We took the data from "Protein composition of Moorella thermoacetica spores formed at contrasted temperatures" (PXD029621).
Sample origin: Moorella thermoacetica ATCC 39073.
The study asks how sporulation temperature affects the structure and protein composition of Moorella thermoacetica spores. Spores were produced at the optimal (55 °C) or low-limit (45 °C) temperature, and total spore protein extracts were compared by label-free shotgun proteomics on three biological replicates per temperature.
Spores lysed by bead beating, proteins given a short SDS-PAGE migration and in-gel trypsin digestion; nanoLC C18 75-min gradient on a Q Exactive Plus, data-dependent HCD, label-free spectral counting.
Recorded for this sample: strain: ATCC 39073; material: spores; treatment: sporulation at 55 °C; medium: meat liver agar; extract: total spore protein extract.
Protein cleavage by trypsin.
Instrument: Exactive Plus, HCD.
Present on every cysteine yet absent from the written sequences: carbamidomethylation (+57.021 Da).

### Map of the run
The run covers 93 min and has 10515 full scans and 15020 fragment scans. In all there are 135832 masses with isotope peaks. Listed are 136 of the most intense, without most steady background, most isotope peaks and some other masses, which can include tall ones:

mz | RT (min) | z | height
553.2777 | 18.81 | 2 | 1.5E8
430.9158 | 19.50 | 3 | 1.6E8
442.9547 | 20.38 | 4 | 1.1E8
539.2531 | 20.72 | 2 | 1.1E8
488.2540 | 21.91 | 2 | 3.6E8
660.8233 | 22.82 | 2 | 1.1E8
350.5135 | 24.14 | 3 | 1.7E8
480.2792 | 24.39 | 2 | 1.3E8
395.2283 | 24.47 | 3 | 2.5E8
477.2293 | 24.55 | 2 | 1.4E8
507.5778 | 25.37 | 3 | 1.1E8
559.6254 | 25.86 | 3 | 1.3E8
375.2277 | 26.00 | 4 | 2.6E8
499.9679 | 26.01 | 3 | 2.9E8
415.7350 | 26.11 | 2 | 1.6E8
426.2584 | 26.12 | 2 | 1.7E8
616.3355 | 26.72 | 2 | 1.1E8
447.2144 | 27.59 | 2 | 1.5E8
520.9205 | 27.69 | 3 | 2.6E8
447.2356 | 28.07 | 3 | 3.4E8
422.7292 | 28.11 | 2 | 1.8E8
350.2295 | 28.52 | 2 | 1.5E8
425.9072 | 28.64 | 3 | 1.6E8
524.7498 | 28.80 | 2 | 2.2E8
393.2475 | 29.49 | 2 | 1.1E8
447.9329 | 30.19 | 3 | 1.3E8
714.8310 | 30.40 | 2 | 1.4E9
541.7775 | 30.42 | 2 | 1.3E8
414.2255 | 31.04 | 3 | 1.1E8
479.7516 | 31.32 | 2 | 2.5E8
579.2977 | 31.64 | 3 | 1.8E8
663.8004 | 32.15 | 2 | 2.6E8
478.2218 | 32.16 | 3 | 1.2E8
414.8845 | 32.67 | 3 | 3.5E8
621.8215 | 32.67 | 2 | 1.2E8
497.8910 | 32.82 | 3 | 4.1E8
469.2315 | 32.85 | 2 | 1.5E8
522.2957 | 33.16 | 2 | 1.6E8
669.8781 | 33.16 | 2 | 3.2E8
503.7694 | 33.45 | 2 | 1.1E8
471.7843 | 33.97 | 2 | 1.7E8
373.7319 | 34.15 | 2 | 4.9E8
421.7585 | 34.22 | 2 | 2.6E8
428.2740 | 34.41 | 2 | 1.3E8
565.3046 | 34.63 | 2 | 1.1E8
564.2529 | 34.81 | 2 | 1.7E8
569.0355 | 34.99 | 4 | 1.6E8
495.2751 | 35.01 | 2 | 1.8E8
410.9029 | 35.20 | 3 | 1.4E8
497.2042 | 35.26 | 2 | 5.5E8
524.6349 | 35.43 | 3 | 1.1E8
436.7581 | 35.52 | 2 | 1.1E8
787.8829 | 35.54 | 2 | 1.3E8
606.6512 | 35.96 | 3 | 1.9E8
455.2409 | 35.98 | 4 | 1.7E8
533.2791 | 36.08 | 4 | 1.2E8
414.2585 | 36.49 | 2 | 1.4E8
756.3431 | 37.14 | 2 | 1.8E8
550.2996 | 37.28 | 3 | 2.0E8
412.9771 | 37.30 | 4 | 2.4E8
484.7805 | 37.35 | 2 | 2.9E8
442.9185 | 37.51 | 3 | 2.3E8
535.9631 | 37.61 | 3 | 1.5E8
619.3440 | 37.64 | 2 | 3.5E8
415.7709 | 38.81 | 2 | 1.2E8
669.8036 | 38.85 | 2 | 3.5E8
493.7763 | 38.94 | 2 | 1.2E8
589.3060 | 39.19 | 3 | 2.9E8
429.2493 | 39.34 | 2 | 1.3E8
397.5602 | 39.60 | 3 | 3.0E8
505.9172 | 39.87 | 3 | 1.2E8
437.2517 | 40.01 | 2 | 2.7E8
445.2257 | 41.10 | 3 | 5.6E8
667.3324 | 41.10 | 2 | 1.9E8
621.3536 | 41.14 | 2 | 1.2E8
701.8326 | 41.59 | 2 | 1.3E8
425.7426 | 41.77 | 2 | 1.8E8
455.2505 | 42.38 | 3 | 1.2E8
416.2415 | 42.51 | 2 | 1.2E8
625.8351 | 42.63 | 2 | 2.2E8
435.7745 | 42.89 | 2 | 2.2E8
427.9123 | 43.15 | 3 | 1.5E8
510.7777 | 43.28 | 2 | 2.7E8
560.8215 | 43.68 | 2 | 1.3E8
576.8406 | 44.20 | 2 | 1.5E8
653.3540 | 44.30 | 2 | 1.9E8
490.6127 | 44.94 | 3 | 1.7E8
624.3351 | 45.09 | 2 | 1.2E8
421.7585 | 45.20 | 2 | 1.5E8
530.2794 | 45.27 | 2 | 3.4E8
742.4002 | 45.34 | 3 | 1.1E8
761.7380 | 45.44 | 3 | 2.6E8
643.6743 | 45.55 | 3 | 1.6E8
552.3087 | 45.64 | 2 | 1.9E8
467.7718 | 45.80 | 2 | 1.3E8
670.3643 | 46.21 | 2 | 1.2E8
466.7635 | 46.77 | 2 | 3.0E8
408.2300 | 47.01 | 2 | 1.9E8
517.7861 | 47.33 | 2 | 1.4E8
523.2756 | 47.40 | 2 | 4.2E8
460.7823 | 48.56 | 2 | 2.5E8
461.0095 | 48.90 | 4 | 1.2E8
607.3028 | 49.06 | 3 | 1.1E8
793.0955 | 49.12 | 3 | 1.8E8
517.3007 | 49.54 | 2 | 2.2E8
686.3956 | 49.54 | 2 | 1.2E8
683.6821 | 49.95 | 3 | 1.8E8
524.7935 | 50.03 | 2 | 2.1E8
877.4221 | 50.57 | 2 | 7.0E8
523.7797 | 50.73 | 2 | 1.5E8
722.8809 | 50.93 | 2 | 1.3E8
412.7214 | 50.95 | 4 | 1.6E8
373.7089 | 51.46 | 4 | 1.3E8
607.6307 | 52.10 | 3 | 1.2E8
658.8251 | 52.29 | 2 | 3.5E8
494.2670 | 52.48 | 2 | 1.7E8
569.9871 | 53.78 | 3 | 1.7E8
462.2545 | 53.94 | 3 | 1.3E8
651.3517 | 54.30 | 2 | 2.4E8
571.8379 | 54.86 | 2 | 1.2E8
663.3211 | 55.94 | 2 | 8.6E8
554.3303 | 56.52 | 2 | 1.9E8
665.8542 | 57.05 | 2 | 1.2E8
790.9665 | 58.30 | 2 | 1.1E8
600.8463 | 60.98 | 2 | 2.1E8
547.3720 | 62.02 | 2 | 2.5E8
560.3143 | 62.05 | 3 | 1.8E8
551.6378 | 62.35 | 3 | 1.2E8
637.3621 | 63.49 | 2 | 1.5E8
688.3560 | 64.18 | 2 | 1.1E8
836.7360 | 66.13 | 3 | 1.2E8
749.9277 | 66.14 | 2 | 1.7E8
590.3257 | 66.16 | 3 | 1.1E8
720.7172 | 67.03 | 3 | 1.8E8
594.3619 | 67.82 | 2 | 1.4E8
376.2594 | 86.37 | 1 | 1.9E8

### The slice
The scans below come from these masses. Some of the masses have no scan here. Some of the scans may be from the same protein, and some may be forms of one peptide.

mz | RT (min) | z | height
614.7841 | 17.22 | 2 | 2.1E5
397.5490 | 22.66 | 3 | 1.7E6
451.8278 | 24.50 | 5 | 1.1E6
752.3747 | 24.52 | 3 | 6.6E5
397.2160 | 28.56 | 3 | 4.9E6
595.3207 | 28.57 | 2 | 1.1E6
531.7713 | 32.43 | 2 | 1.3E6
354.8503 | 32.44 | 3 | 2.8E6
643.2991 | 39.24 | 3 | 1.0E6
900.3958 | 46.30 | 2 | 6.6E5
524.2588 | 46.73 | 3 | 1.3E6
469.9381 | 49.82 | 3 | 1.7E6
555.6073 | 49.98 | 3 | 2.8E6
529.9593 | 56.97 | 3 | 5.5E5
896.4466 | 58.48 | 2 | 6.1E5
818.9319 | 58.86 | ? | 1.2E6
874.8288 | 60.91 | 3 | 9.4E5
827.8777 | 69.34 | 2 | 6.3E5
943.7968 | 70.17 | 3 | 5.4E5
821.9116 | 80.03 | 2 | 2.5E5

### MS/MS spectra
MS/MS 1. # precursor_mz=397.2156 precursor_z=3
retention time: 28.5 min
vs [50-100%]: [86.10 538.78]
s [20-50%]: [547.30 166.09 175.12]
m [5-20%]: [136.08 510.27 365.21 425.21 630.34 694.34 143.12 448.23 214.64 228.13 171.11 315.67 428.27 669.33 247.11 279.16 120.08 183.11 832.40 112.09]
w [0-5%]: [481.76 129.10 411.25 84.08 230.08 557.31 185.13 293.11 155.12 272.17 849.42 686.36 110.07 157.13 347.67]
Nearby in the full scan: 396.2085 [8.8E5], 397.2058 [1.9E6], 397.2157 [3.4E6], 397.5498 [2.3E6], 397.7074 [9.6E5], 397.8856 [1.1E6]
Peaks accounted for:
175.12	y1
428.27	y3
214.64	y3 2+
279.16	y4 2+
686.36	y5
849.42	y6
425.21	y6 2+
481.76	y7 2+
510.27	y8 2+
538.78	y9 2+
171.11	b2
228.13	b3
411.25	y3-NH3
669.33	y5-NH3
832.40	y6-NH3
143.12	a2
293.11	int(YE)
86.10	imm L/I
112.09	imm R-NH3
136.08	imm Y
Putative peptide: LGGLYEEPRR (confident, 99%)

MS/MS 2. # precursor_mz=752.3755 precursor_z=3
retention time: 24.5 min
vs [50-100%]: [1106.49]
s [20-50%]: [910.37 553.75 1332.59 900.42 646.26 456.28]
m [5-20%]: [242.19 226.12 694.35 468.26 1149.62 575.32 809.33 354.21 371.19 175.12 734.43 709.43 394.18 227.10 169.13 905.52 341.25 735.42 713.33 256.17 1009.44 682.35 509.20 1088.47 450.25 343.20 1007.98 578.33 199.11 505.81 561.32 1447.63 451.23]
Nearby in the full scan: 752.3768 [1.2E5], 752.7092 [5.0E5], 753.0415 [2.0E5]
Peaks accounted for:
394.18	y3
509.20	y4
646.26	y5
809.33	y6
910.37	y7
1009.44	y8
1106.49	y9
553.75	y9 2+
1332.59	y11
900.42	y15 2+
242.19	b2
341.25	b3
456.28	b4
1149.62	b10
575.32	b10 2+
1088.47	y9-H2O
905.52	b8-H2O
199.11	int(PE-CO)
226.12	int(PQ)
227.10	int(PE)
343.20	int(KVD)
354.21	int(PQK)
468.26	int(PQKN)
694.35	int(PQKNPE)
713.33	int(PVTYHD)
Putative peptide: IKVDPQKNPEPVTYHDSCK (confident, 99%)

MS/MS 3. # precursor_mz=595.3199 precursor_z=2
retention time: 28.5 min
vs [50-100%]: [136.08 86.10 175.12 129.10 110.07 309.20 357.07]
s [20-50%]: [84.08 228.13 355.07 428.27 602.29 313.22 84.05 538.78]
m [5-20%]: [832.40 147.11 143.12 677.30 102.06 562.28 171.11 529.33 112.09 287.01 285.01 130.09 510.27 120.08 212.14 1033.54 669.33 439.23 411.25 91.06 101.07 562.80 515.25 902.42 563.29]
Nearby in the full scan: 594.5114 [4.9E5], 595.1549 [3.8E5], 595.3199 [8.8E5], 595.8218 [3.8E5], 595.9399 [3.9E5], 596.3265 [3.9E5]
Same neutral mass as scan 1, at another charge and at about the same time. Shared peaks include scan 1's b2, b3, y1, y3, y8 2+ and y9 2+.
Peaks accounted for:
175.12	y1
428.27	y3
510.27	y8 2+
538.78	y9 2+
171.11	b2
228.13	b3
411.25	y3-NH3
669.33	y5-NH3
832.40	y6-NH3
143.12	a2
84.05	imm E-H2O
86.10	imm L/I
102.06	imm E
112.09	imm R-NH3
136.08	imm Y
Putative peptide: LGGLYEEPRR (confident, 99%)

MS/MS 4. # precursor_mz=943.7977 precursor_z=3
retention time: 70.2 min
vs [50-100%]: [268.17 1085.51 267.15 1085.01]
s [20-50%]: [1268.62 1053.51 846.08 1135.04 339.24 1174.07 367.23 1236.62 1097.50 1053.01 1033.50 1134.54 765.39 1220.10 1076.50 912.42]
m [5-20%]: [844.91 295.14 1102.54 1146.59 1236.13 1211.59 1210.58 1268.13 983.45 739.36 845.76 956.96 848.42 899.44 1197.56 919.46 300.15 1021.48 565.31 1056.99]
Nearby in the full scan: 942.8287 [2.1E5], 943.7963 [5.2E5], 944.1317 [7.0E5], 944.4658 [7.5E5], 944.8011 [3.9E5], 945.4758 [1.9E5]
Peaks accounted for:
565.31	y4
765.39	y6
912.42	y7
983.45	y8
1097.50	y9
1210.58	y10
1085.01	y19 2+
1134.54	y20 2+
1268.13	y23 2+
295.14	b2
1033.50	b10
1146.59	b11
848.42	y7-CH4SO
919.46	y8-CH4SO
1053.01	y19-CH4SO 2+
1076.50	y19-NH3 2+
1102.54	y20-CH4SO 2+
267.15	a2
268.17	int(PGL)
367.23	int(PGLV)
1053.51	y19-CH4SO 2+ iso1
1085.51	y19 2+ iso1
1135.04	y20 2+ iso1
1211.59	y10 iso1
Putative peptide: FFPGLVGAEDLTEDKLNAM[Oxidation]AENIYR (fairly confident, 90%)

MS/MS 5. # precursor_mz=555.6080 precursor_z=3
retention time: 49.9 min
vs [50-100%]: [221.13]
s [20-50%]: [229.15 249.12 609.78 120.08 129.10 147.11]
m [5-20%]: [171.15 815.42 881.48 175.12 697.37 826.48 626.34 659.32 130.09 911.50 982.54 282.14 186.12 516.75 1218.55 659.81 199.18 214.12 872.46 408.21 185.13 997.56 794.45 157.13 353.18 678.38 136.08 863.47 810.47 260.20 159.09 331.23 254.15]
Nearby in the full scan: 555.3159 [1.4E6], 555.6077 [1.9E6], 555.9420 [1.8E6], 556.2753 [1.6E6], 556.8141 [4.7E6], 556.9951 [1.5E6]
Peaks accounted for:
147.11	y1
260.20	y2
331.23	y3
678.38	y6
872.46	y8
516.75	y9 2+
1218.55	y11
609.78	y11 2+
249.12	b2
129.10	y1-H2O
130.09	y1-NH3
221.13	a2
157.13	int(AL-CO)
185.13	int(AL)
120.08	imm F
Putative peptide: TFVVGECGHAFEALK (confident, 99%)

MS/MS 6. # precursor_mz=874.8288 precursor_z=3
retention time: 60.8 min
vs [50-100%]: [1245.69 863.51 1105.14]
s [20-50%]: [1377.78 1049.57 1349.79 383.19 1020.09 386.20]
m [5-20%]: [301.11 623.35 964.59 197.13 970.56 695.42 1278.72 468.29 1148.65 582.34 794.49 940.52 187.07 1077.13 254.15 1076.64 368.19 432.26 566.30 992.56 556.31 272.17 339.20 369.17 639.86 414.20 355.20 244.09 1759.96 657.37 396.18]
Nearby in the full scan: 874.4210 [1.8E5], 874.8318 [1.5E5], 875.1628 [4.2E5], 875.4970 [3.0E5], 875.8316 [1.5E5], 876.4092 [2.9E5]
Peaks accounted for:
272.17	y2
468.29	y4
582.34	y5
695.42	y6
863.51	y8
432.26	y8 2+
992.56	y9
1049.57	y10
1148.65	y11
1245.69	y12
623.35	y12 2+
970.56	y19 2+
1020.09	y20 2+
1076.64	y21 2+
1105.14	y22 2+
244.09	b3
301.11	b4
414.20	b5
940.52	b10
1278.72	b14
639.86	b14 2+
1377.78	b15
1759.96	b19
566.30	b7-H2O
386.20	a5
1349.79	a15
187.07	int(GE)
197.13	int(VP)
254.15	int(PVG)
339.20	int(PGLA)
383.19	int(PVGE)
Putative peptide: GGEGIGIVTRPGLAVPVGEPAINPVPR (confident, 99%)

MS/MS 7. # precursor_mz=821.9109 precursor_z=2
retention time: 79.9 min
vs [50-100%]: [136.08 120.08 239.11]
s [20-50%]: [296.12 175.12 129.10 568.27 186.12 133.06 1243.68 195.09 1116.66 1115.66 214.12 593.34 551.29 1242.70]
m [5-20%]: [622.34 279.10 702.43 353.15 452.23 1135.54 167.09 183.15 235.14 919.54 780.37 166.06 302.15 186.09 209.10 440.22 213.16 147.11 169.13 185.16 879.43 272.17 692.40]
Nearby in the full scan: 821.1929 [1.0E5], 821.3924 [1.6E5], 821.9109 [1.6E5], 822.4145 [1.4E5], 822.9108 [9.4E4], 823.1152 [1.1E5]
Peaks accounted for:
133.06	y1
296.12	y2
780.37	b7
879.43	b8
1135.54	b11
279.10	y2-NH3
120.08	imm F
136.08	imm Y
Putative peptide: FM[Oxidation]GVSELVANALVYN (fairly confident, 90%)

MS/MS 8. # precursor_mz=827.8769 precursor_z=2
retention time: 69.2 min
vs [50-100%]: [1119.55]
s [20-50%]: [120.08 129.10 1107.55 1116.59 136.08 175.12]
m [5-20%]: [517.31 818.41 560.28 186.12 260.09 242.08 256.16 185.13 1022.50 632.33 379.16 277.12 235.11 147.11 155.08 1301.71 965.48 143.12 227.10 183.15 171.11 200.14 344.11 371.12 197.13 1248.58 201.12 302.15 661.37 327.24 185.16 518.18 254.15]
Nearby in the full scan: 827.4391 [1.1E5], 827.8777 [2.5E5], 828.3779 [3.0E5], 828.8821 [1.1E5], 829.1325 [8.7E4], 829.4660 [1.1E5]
Peaks accounted for:
175.12	y1
517.31	y5
632.33	y6
818.41	y7
965.48	y8
1022.50	y9
1119.55	y10
560.28	y10 2+
260.09	b3
242.08	b3-H2O
518.18	b5-H2O
155.08	int(PG)
185.13	int(LA)
201.12	int(SL)
227.10	int(EP)
256.16	int(LAA)
277.12	int(FE)
302.15	int(PGF)
120.08	imm F
Putative peptide: GSDFEPGFWDSLAAR (confident, 99%)

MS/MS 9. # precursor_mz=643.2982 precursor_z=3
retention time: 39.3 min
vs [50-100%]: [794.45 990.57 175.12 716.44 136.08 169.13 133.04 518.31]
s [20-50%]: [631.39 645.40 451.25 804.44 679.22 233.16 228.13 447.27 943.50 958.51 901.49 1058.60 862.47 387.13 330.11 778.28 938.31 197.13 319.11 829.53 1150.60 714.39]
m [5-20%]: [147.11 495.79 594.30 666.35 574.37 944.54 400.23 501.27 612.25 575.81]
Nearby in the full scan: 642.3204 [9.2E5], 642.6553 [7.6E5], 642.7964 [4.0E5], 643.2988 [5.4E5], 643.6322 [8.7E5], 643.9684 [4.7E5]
Peaks accounted for:
147.11	y1
447.27	y4
518.31	y5
631.39	y6
794.45	y7
990.57	y9
495.79	y9 2+
1150.60	y10
575.81	y10 2+
319.11	b3
679.22	b6
778.28	b7
938.31	b8
501.27	y5-NH3
133.04	a1
169.13	int(PV-CO)
197.13	int(PV)
136.08	imm Y
Putative peptide: CGTCAEVCPVYLASGRK (confident, 99%)

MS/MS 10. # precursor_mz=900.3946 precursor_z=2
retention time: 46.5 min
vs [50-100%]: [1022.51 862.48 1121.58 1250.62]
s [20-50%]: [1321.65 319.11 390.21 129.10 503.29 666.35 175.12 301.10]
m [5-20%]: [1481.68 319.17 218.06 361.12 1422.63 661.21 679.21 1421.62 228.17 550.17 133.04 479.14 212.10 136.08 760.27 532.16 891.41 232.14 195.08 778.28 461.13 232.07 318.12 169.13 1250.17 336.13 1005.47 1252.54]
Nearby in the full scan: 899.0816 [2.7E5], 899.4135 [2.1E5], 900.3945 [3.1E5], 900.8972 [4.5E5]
Relative to scan 9, the neutral mass is about 128.10 Da lighter. Recurring here: scan 9's b3, b6 and b7. Shifted by that mass: scan 9's y4 to 319.17 (y3 here), y5 to 390.21 (y4 here), y6 to 503.29 (y5 here), y7 to 666.35 (y6 here), y9 to 862.48 (y8 here).
Peaks accounted for:
175.12	y1
232.14	y2
319.17	y3
390.21	y4
503.29	y5
666.35	y6
862.48	y8
1022.51	y9
1121.58	y10
1250.62	y11
1321.65	y12
1481.68	y13
218.06	b2
319.11	b3
479.14	b4
550.17	b5
679.21	b6
778.28	b7
1005.47	y9-NH3
301.10	b3-H2O
461.13	b4-H2O
532.16	b5-H2O
661.21	b6-H2O
760.27	b7-H2O
133.04	a1
232.07	int(CA)
361.12	int(CAE)
136.08	imm Y
Putative peptide: CGTCAEVCPVYLASGR (confident, 99%)

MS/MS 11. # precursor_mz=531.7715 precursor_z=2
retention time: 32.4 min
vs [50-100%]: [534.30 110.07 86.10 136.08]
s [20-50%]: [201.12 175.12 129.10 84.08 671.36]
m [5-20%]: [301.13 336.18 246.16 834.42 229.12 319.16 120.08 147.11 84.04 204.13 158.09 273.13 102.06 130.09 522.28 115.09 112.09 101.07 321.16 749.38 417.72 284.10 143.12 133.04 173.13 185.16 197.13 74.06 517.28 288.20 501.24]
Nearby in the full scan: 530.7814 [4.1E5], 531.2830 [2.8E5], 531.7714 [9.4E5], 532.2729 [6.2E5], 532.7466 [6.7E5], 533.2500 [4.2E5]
Peaks accounted for:
175.12	y1
534.30	y4
671.36	y5
336.18	y5 2+
834.42	y6
417.72	y6 2+
229.12	b2
158.09	y1-NH3
321.16	y2-NH3
201.12	a2
197.13	int(PV)
273.13	int(YH-CO)
301.13	int(YH)
86.10	imm L/I
110.07	imm H
112.09	imm R-NH3
136.08	imm Y
Putative peptide: DIYHPVYR (confident, 99%)

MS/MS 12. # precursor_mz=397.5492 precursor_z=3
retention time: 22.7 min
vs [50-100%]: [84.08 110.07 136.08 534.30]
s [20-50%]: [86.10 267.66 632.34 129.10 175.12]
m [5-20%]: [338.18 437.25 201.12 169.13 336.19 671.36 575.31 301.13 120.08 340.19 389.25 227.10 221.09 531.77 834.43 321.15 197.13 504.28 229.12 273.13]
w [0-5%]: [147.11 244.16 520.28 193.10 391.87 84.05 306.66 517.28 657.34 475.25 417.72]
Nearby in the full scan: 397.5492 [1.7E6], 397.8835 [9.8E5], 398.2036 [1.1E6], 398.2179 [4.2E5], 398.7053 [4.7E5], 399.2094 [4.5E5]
Against scan 11, the neutral mass is about 128.10 Da heavier. Recurring here: that scan's y1, y4, y5, y5 2+, y6 and y6 2+.
Peaks accounted for:
175.12	y1
338.18	y2
437.25	y3
534.30	y4
267.66	y4 2+
671.36	y5
336.19	y5 2+
834.43	y6
417.72	y6 2+
531.77	y8 2+
520.28	b4
657.34	b5
321.15	y2-NH3
517.28	y4-NH3
227.10	b2-NH3
340.19	b3-NH3
391.87	p-NH3 3+
169.13	int(PV-CO)
197.13	int(PV)
201.12	int(DI-CO)
229.12	int(DI)
273.13	int(YH-CO)
301.13	int(YH)
84.08	imm K-NH3
86.10	imm L/I
110.07	imm H
136.08	imm Y
Putative peptide: KDIYHPVYR (confident, 99%)

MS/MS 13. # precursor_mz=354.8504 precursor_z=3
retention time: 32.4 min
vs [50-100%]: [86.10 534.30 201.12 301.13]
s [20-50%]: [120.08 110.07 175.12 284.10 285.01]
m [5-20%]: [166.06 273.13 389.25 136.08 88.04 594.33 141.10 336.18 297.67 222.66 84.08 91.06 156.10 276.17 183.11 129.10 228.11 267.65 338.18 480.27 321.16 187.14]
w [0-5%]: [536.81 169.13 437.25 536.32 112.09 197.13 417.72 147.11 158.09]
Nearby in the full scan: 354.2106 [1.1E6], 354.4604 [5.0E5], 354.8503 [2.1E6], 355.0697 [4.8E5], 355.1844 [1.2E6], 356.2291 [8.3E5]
Same neutral mass as scan 11, in a different charge state and at about the same time. Shared peaks include that scan's y1, y4, y5 2+ and y6 2+.
Peaks accounted for:
175.12	y1
338.18	y2
437.25	y3
534.30	y4
267.65	y4 2+
336.18	y5 2+
417.72	y6 2+
158.09	y1-NH3
321.16	y2-NH3
88.04	a1
201.12	a2
169.13	int(PV-CO)
197.13	int(PV)
273.13	int(YH-CO)
301.13	int(YH)
86.10	imm L/I
110.07	imm H
112.09	imm R-NH3
136.08	imm Y
Putative peptide: DIYHPVYR (confident, 99%)

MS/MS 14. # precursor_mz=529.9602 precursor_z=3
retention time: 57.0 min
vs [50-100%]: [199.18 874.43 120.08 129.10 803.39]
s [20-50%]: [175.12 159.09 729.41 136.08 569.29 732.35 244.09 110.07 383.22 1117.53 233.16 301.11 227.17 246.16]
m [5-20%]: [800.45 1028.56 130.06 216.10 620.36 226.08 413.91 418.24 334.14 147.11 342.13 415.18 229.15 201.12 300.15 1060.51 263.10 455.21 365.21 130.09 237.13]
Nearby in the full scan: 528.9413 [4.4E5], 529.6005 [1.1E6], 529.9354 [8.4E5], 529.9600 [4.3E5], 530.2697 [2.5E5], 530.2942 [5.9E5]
Peaks accounted for:
147.11	y1
729.41	y6
365.21	y6 2+
800.45	y7
1028.56	y9
129.10	y1-H2O
130.09	y1-NH3
233.16	a2
120.08	imm F
Putative peptide: IFDAIDIAPDELKK (fairly confident, 90%)

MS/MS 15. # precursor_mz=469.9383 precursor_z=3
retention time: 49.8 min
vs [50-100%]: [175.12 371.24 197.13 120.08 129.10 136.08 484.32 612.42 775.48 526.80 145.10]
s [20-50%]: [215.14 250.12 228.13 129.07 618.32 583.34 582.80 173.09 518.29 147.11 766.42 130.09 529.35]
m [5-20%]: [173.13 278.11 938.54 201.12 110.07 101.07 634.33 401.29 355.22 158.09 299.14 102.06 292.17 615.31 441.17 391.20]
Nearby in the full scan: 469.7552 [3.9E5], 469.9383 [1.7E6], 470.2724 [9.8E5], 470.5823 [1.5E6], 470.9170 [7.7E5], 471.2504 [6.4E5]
Peaks accounted for:
175.12	y1
371.24	y3
484.32	y4
612.42	y5
775.48	y6
938.54	y7
526.80	y8 2+
583.34	y9 2+
158.09	y1-NH3
518.29	y8-NH3 2+
615.31	b5-H2O
102.06	a1
215.14	a2
197.13	int(PV)
228.13	int(IN)
250.12	int(NY-CO)
278.11	int(NY)
292.17	int(YK)
391.20	int(INY)
441.17	int(NYY)
136.08	imm Y
Putative peptide: EIINYYKLPVR (confident, 99%)

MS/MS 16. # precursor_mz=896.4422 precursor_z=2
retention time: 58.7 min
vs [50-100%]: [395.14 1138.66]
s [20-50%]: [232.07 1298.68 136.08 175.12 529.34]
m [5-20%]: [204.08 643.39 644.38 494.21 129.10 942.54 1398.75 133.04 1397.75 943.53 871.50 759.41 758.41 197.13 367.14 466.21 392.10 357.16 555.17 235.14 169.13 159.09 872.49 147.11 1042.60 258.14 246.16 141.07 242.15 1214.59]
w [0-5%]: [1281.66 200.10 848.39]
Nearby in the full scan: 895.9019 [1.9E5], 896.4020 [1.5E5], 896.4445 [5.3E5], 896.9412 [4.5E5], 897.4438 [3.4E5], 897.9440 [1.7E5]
Peaks accounted for:
175.12	y1
246.16	y2
529.34	y5
643.39	y6
758.41	y7
871.50	y8
942.54	y9
1138.66	y11
1298.68	y12
1397.75	y13
232.07	b2
395.14	b3
494.21	b4
1281.66	y12-NH3
133.04	a1
204.08	a2
367.14	a3
466.21	a4
169.13	int(PV-CO)
197.13	int(PV)
357.16	int(VCP)
136.08	imm Y
1398.75	y13 iso1
Putative peptide: CAYVCPVAIDNGLIAR (fairly confident, 90%)

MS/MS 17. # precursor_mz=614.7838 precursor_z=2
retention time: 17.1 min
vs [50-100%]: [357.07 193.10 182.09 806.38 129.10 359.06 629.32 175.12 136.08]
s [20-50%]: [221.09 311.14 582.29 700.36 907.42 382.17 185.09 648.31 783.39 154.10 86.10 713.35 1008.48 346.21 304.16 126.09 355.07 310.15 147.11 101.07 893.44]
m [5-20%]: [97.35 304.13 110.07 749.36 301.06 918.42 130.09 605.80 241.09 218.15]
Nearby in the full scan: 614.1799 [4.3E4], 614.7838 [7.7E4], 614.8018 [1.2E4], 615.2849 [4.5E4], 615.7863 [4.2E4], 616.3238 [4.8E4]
Peaks accounted for:
147.11	y1
218.15	y2
346.21	y4
648.31	y7
749.36	y8
806.38	y9
1008.48	y11
221.09	b2
129.10	y1-H2O
130.09	y1-NH3
304.13	b3-H2O
193.10	a2
136.08	imm Y
Putative peptide: GYTTGTCAAGAAK (confident, 99%)

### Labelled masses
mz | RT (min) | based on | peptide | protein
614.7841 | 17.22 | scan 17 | GYTTGTCAAGAAK | cbiD
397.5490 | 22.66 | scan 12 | KDIYHPVYR | 4Fe-4S ferredoxin-type domain-containing protein (Q2RI04)
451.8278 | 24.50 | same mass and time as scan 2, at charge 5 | IKVDPQKNPEPVTYHDSCK | 4Fe-4S ferredoxin-type domain-containing protein (Q2RI04)
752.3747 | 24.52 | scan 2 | IKVDPQKNPEPVTYHDSCK | 4Fe-4S ferredoxin-type domain-containing protein (Q2RI04)
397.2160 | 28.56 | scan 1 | LGGLYEEPRR | 4Fe-4S ferredoxin-type domain-containing protein (Q2RI04)
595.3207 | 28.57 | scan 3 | LGGLYEEPRR | 4Fe-4S ferredoxin-type domain-containing protein (Q2RI04)
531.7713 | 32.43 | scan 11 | DIYHPVYR | 4Fe-4S ferredoxin-type domain-containing protein (Q2RI04)
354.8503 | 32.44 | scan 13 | DIYHPVYR | 4Fe-4S ferredoxin-type domain-containing protein (Q2RI04)
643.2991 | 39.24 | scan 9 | CGTCAEVCPVYLASGRK | 4Fe-4S ferredoxin-type domain-containing protein (Q2RI04)
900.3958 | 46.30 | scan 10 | CGTCAEVCPVYLASGR | 4Fe-4S ferredoxin-type domain-containing protein (Q2RI04)
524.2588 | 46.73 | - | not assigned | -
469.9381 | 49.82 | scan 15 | EIINYYKLPVR | 4Fe-4S ferredoxin-type domain-containing protein (Q2RI04)
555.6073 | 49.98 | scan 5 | TFVVGECGHAFEALK | 4Fe-4S ferredoxin-type domain-containing protein (Q2RI04)
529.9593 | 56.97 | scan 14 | IFDAIDIAPDELKK | 4Fe-4S ferredoxin-type domain-containing protein (Q2RI04)
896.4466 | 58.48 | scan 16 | CAYVCPVAIDNGLIAR | 4Fe-4S ferredoxin-type domain-containing protein (Q2RI04)
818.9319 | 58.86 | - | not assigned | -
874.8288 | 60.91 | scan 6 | GGEGIGIVTRPGLAVPVGEPAINPVPR | cbiD
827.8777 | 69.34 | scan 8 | GSDFEPGFWDSLAAR | cbiD
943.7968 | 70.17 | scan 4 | FFPGLVGAEDLTEDKLNAM[Oxidation]AENIYR | 4Fe-4S ferredoxin-type domain-containing protein (Q2RI04)
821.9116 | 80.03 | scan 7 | FM[Oxidation]GVSELVANALVYN | 4Fe-4S ferredoxin-type domain-containing protein (Q2RI04)

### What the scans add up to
- Scans 1, 2, 3, 4, 5, 7, 9, 10, 11, 12, 13, 14, 15 and 16: 12 peptides of 4Fe-4S ferredoxin-type domain-containing protein (Moth_1633, Q2RI04). These scans cover residues 56-80, 98-122, 129-144, 149-162, 284-298, 330-348, 352-361 and 434-459 of its 459 residues.
- Scans 6, 8 and 17: 3 peptides of Cobalt-precorrin-5B C(1)-methyltransferase (cbiD, Q2RJI7). These scans cover residues 8-20, 93-119 and 307-321 of its 365 residues.